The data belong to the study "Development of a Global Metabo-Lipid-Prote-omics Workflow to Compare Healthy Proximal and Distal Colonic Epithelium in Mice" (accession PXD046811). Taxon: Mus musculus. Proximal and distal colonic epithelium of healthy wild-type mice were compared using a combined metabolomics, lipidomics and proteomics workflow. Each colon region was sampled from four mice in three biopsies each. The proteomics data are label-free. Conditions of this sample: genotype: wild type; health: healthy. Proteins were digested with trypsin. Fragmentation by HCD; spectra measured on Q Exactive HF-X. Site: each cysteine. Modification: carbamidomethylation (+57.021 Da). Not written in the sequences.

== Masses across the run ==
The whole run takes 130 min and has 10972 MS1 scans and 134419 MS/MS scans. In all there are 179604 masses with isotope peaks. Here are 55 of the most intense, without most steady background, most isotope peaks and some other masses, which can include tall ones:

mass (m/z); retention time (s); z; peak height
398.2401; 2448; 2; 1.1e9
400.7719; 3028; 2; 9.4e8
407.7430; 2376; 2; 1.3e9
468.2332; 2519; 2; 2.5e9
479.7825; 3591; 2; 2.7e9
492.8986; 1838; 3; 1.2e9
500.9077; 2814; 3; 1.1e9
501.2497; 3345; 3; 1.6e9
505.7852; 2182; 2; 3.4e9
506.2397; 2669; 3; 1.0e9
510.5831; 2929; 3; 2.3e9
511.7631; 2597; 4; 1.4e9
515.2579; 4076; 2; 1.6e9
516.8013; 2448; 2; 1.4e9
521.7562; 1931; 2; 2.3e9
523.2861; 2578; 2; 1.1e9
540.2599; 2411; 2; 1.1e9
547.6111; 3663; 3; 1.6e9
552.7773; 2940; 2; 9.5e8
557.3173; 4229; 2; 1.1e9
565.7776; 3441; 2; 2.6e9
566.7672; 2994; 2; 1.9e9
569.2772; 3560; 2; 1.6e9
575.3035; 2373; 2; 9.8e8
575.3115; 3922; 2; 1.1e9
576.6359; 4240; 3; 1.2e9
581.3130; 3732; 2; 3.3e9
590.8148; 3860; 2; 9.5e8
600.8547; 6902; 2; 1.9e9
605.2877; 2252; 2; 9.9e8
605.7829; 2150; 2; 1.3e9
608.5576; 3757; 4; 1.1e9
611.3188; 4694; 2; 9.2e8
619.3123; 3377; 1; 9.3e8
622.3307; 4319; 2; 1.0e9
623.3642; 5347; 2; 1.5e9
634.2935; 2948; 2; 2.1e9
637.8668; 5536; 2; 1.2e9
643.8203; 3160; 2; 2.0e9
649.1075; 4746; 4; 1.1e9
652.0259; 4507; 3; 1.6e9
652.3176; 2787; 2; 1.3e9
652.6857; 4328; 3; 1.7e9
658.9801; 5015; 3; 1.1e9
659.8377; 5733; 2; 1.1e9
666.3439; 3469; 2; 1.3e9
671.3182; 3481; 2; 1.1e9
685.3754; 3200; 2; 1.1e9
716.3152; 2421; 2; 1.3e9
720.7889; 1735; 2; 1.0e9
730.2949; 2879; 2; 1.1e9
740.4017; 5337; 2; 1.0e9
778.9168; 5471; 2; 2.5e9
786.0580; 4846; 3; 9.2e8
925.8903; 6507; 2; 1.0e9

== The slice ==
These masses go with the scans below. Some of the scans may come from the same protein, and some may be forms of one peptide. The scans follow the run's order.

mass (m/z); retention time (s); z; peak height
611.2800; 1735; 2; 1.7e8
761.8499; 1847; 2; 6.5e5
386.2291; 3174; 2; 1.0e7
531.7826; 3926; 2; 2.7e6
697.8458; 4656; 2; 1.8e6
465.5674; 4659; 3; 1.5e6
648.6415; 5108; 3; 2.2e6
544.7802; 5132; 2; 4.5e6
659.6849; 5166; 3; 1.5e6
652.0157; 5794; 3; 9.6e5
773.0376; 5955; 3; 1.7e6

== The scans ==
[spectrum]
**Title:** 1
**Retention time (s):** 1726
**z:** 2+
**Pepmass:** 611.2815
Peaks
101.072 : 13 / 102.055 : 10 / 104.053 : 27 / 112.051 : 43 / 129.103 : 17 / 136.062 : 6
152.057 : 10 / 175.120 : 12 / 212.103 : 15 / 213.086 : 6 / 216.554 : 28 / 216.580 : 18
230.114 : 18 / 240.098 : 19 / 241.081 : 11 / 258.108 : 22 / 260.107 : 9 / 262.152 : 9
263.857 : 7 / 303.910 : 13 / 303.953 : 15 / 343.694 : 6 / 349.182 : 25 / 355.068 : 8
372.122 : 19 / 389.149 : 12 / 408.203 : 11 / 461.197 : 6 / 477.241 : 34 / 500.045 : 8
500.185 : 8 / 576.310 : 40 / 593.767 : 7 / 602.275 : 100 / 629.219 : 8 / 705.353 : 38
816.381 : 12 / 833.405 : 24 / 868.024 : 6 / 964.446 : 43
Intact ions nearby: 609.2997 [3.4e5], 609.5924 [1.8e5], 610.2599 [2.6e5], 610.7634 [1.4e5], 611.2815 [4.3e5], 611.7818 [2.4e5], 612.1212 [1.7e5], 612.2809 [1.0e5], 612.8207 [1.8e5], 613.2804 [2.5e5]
Peptide candidates:
  QEMQEVQSSR (confidence 0.99)
Protein: Heterogeneous nuclear ribonucleoproteins A2/B1 (Hnrnpa2b1, O88569)
Annotation:
101.072 → a1
102.055 → immonium E
104.053 → immonium M
175.120 → y1
230.114 → a2
240.098 → b2-H2O
241.081 → b2-NH3
258.108 → b2
260.107 → internal-MQ
262.152 → y2
349.182 → y3
372.122 → b3-NH3
389.149 → b3
408.203 → y7-H2O++
477.241 → y4
500.185 → b4-NH3
576.310 → y5
602.275 → prec-H2O++
629.219 → b5-NH3
705.353 → y6
816.381 → y7-NH3
833.405 → y7
964.446 → y8

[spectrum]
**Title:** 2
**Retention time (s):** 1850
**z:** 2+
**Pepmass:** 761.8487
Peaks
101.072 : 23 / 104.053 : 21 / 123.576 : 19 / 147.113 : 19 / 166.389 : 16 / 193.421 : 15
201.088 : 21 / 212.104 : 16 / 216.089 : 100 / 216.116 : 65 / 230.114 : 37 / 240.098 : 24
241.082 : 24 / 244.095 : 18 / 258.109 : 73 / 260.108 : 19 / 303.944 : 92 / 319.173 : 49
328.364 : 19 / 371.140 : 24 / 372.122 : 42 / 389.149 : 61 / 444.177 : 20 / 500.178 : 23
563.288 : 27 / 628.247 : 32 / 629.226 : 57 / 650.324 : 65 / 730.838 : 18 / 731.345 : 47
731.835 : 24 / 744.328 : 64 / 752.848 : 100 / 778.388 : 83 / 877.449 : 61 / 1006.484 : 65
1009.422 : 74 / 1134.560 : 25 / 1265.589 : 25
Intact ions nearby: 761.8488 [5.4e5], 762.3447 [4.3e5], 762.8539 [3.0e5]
Relative to scan 1, this peptide measures about 301.13 Da heavier. Recurring here: scan 1's b2 and b3. Moved by the same mass: scan 1's y2 to 563.288 (y5 here), y3 to 650.324 (y6 here), y4 to 778.388 (y7 here), y5 to 877.449 (y8 here), y6 to 1006.484 (y9 here).
Peptide candidates:
  QEMQEVQSSR(cit)SGR (confidence 0.90)
Protein: Heterogeneous nuclear ribonucleoproteins A2/B1 (Hnrnpa2b1, O88569)
Annotation:
101.072 → a1
104.053 → immonium M
230.114 → a2
240.098 → b2-H2O
241.082 → b2-NH3
258.109 → b2
260.108 → internal-MQ
319.173 → y3
371.140 → b3-H2O
372.122 → b3-NH3
389.149 → b3
500.178 → b4-NH3
563.288 → y5
628.247 → b5-H2O
629.226 → b5-NH3
650.324 → y6
752.848 → prec-H2O++
778.388 → y7
877.449 → y8
1006.484 → y9
1134.560 → y10
1265.589 → y11

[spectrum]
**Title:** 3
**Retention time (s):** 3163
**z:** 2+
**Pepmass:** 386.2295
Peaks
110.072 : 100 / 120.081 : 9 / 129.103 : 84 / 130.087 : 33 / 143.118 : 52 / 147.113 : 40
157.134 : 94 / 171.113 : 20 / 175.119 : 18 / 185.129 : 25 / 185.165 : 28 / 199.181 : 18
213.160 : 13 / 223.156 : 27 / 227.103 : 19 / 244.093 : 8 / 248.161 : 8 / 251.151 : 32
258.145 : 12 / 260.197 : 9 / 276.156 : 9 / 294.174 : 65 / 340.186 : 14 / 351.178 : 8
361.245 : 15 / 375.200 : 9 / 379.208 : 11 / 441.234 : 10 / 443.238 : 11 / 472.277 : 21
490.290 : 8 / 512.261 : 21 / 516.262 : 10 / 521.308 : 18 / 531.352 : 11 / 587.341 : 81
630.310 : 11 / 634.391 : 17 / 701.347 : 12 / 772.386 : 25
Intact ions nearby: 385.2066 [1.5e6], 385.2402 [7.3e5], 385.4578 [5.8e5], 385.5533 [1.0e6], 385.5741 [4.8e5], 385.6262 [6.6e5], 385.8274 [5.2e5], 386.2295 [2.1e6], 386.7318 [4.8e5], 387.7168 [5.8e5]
Peptide candidates:
  LAPAMIR (confidence 0.45)
  IAPAMLR (confidence 0.45)
Protein: Diacylglycerol kinase iota (Dgki, D3YWQ0) (or a close relative)
Annotation for the leading candidate:
157.134 → a2
175.119 → y1
185.129 → b2
294.174 → y5++
472.277 → y4-H2O
490.290 → y4
587.341 → y5

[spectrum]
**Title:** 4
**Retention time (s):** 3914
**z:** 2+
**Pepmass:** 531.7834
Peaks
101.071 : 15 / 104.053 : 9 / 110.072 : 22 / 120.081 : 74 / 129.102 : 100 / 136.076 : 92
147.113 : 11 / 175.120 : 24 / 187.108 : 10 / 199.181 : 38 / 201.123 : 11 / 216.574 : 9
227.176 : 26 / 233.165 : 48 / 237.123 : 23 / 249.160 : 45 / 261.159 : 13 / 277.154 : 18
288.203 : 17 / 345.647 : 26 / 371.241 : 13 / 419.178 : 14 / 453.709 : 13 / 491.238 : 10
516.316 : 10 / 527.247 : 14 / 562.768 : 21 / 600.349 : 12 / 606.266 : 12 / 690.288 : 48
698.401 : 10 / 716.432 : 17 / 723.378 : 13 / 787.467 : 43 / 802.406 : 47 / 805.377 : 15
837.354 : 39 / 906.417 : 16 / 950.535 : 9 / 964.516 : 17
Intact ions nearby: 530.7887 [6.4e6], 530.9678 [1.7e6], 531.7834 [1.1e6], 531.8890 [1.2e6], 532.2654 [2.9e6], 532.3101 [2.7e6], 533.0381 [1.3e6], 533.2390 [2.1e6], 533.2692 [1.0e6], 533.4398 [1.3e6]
Peptide candidates:
  FLSDTNPLR (confidence 0.99)
Protein: Sucrase-isomaltase, intestinal (Mgam2-ps, A0A571BDS5)
Annotation:
120.081 → immonium F
175.120 → y1
233.165 → a2
261.159 → b2
288.203 → y2
600.349 → y5
802.406 → y7

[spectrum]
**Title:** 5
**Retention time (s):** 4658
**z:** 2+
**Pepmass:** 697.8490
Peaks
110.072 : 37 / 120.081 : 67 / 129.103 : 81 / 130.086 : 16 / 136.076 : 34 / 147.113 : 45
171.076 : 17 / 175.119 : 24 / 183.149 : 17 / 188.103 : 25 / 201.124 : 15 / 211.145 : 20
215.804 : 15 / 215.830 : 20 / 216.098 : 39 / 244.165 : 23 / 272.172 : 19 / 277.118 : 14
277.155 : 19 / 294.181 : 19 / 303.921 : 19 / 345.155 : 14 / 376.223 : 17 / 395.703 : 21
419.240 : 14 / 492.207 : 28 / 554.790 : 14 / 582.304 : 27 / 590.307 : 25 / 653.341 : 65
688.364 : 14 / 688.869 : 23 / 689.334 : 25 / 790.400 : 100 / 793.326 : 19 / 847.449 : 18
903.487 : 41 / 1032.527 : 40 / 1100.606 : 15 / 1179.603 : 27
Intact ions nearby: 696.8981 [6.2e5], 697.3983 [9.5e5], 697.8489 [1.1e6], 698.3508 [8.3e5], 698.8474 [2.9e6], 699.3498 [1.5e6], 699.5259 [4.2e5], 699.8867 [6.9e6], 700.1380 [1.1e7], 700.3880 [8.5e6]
Peptide candidates:
  NTFEIHAYFPR (confidence 0.99)
Protein: Sucrase-isomaltase, intestinal (Mgam2-ps, A0A571BDS5)
Annotation:
110.072 → immonium H
120.081 → immonium F
136.076 → immonium Y
175.119 → y1
188.103 → a2
216.098 → b2
272.172 → y2
277.118 → internal-FE
345.155 → b3-H2O
395.703 → y6++
419.240 → y3
492.207 → b4
582.304 → y4
590.307 → y9++
653.341 → y5
689.334 → prec-NH3++
790.400 → y6
903.487 → y7
1032.527 → y8
1179.603 → y9

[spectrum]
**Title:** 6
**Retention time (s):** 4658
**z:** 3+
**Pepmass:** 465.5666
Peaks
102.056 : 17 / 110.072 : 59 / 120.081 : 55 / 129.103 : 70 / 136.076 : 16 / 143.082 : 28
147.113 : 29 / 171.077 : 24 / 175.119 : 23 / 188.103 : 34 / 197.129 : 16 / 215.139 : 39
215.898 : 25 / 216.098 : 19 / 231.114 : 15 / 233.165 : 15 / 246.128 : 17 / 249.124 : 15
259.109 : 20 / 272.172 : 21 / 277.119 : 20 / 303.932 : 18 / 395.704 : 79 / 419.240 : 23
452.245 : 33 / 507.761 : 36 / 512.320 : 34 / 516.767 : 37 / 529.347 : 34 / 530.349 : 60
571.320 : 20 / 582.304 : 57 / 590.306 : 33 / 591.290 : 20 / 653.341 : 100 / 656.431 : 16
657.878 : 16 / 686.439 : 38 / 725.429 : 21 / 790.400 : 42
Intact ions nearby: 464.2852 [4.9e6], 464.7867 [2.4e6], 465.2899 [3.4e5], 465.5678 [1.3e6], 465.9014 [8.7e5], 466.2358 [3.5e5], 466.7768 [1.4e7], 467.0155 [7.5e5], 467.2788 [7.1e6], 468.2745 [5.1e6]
Same neutral mass as scan 5, at another charge and at about the same time. Shared peaks include that scan's y1, y2, y3, y4, y5, y6, y6++ and y9++.
Peptide candidates:
  NTFEIHAYFPR (confidence 0.99)
Protein: Sucrase-isomaltase, intestinal (Mgam2-ps, A0A571BDS5)
Annotation:
102.056 → immonium E
110.072 → immonium H
120.081 → immonium F
136.076 → immonium Y
175.119 → y1
188.103 → a2
216.098 → b2
231.114 → internal-TF-H2O
249.124 → internal-TF
259.109 → internal-FE-H2O
272.172 → y2
277.119 → internal-FE
395.704 → y6++
419.240 → y3
452.245 → y7++
507.761 → y8-H2O++
516.767 → y8++
582.304 → y4
590.306 → y9++
653.341 → y5
790.400 → y6

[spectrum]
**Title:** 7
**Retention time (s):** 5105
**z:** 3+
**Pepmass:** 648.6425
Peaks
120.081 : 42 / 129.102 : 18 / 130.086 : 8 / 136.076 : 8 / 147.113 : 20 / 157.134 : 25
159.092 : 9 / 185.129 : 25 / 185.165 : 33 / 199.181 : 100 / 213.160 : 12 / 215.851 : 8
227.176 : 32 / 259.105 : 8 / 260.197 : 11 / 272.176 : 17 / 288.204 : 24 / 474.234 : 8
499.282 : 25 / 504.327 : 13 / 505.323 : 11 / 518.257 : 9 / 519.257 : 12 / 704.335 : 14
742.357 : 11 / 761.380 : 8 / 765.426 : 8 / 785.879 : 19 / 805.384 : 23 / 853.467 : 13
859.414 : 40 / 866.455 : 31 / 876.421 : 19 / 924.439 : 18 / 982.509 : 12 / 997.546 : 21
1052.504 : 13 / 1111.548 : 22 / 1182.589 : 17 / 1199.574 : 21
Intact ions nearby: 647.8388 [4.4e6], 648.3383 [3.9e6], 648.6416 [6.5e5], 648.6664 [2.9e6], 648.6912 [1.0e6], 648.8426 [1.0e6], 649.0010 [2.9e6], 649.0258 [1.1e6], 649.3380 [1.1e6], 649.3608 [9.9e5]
Peptide candidates:
  FAGHWLGNNAATWDDLR (confidence 0.90)
Protein: Sucrase-isomaltase, intestinal (Mgam2-ps, A0A571BDS5)
Annotation:
120.081 → immonium F
159.092 → immonium W
288.204 → y2
474.234 → y8++
518.257 → y4
704.335 → y5
805.384 → y6
876.421 → y7
Probable second peptide in the scan: IIFSGNLFQYQEDNKK [z=3] - y1 147.113, b2 227.176, y6 761.380, y7 924.439, y8 1052.504, y9 1199.574

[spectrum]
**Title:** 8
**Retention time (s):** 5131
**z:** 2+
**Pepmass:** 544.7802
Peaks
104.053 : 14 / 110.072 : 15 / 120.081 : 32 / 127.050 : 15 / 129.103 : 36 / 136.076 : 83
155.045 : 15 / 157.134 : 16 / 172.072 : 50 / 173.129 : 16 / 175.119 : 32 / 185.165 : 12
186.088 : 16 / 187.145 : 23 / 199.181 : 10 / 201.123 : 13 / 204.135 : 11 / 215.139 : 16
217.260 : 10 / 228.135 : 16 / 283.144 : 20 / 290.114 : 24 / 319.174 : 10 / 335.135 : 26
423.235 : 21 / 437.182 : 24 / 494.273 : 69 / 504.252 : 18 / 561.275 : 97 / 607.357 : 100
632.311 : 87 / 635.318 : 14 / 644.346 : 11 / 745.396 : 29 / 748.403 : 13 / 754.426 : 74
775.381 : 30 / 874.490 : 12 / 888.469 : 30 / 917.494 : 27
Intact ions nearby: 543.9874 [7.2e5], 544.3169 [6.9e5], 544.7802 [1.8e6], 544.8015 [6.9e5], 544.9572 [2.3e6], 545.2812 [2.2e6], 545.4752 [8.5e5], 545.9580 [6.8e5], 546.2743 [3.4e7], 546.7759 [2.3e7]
Peptide candidates:
  GNYFLATFR (confidence 0.99)
Protein: Sucrase-isomaltase, intestinal (Mgam2-ps, A0A571BDS5)
Annotation:
120.081 → immonium F
136.076 → immonium Y
155.045 → b2-NH3
172.072 → b2
175.119 → y1
335.135 → b3
423.235 → y3
494.273 → y4
607.357 → y5
754.426 → y6
917.494 → y7

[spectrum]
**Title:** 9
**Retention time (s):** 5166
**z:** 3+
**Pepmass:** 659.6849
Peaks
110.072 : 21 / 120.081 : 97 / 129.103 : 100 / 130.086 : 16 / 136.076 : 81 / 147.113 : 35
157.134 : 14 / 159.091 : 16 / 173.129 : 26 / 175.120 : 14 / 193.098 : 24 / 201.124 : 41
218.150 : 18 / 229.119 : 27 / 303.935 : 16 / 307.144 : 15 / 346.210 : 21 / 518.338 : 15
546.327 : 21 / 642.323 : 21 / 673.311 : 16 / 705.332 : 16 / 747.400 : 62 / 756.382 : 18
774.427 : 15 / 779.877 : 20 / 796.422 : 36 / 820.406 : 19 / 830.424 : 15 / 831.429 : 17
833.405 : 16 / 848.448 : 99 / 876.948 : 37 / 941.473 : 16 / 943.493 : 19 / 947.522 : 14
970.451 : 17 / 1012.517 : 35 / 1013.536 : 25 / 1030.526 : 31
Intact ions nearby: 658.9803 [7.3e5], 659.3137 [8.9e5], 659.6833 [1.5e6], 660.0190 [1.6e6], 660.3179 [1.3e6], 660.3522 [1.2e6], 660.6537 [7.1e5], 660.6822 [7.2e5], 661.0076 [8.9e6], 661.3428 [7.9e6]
Peptide candidates:
  KYILYDFSVTSNSLQAK (confidence 0.99)
Protein: Sucrase-isomaltase, intestinal (Mgam2-ps, A0A571BDS5)
Annotation:
120.081 → immonium F
129.103 → y1-H2O
130.086 → y1-NH3
136.076 → immonium Y
147.113 → y1
201.124 → y2-NH3
218.150 → y2
346.210 → y3
518.338 → b4
546.327 → y5
747.400 → y7
796.422 → b6
831.429 → y8-NH3
848.448 → y8
943.493 → b7
947.522 → y9
1012.517 → b8-H2O
1030.526 → b8

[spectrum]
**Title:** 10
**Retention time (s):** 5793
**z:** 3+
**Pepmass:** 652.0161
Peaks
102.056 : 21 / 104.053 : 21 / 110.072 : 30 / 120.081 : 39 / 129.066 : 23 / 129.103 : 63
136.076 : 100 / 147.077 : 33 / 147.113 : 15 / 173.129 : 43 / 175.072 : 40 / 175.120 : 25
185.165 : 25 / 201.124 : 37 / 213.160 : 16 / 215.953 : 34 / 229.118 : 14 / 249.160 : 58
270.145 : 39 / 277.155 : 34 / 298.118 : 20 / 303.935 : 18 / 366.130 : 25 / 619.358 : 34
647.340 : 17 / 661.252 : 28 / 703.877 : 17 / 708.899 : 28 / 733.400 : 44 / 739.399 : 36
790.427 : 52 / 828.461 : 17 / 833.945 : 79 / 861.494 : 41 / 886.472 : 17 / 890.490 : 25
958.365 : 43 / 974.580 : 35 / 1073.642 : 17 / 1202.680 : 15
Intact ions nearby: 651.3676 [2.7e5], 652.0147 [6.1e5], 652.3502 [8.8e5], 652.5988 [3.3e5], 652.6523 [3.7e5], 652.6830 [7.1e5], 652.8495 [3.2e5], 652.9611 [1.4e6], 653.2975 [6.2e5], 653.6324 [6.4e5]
Peptide candidates:
  SSLSYDVEVIKNPFSIR (confidence 0.99)
Protein: Sucrase-isomaltase, intestinal (Mgam2-ps, A0A571BDS5)
Annotation:
102.056 → immonium E
120.081 → immonium F
136.076 → immonium Y
147.077 → a2
173.129 → internal-SL-CO
175.072 → b2
175.120 → y1
185.165 → internal-VI-CO
201.124 → internal-SL
213.160 → internal-VI
229.118 → internal-VE
270.145 → b3-H2O
366.130 → internal-SYD
619.358 → y5
708.899 → y12++
733.400 → y6
790.427 → y13++
833.945 → y14++
861.494 → y7
890.490 → y15++
974.580 → y8
1073.642 → y9
1202.680 → y10

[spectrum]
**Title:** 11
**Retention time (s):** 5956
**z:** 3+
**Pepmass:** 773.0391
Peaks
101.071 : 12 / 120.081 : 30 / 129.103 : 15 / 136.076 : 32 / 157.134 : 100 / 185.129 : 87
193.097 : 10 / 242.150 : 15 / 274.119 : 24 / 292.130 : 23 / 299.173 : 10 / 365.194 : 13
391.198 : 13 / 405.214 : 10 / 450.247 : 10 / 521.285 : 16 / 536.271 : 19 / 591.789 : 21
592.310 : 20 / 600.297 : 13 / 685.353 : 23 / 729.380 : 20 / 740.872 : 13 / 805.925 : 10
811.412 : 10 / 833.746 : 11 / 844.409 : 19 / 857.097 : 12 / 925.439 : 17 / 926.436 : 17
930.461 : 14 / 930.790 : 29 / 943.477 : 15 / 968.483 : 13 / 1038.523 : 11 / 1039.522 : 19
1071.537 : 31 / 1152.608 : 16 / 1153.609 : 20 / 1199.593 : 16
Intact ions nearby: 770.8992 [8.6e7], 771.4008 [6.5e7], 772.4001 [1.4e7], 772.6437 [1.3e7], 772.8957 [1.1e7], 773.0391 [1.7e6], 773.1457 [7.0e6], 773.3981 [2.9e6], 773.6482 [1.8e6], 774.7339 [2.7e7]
Peptide candidates:
  TPQERAQQ(deam)AGDPDLAAYLESR (confidence 0.20)
  LASLEDAEWVYNDRLHNDR as its M+1 isotope (confidence 0.10)
  TPQERAQQAGDPDLAAYLESR as its M+1 isotope (confidence 0.10)
Protein: Diacylglycerol kinase iota (Dgki, D3YWQ0), if the peptide is right
Annotation for the leading candidate:
101.071 → immonium Q
136.076 → immonium Y
299.173 → a3
391.198 → y3
405.214 → y7++
811.412 → b7
844.409 → y16-H2O++

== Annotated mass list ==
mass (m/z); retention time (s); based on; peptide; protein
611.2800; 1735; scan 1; QEMQEVQSSR; Hnrnpa2b1
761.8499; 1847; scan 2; QEMQEVQSSR(cit)SGR; Hnrnpa2b1
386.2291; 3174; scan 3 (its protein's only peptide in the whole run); LAPAMIR (I or L uncertain); Dgki (or a close relative) (rests on one peptide)
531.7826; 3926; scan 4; FLSDTNPLR; Mgam2-ps
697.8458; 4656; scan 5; NTFEIHAYFPR; Mgam2-ps
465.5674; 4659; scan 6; NTFEIHAYFPR; Mgam2-ps
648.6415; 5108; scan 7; FAGHWLGNNAATWDDLR; Mgam2-ps
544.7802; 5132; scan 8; GNYFLATFR; Mgam2-ps
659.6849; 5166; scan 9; KYILYDFSVTSNSLQAK; Mgam2-ps
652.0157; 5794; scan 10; SSLSYDVEVIKNPFSIR; Mgam2-ps
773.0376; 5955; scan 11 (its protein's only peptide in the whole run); TPQERAQQ(deam)AGDPDLAAYLESR (only a guess); Dgki, if the peptide is right (rests on one peptide)

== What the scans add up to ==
- Scans 1 and 2: 2 peptides of Heterogeneous nuclear ribonucleoproteins A2/B1 (Hnrnpa2b1, O88569). These scans cover residues 191-203 of its 353 residues.
- Scans 4, 5, 6, 7, 8, 9 and 10: 6 peptides of Sucrase-isomaltase, intestinal (Mgam2-ps, A0A571BDS5). These scans cover residues 165-181, 572-588, 820-836, 1630-1640, 1725-1733 and 1748-1756 of its 2379 residues.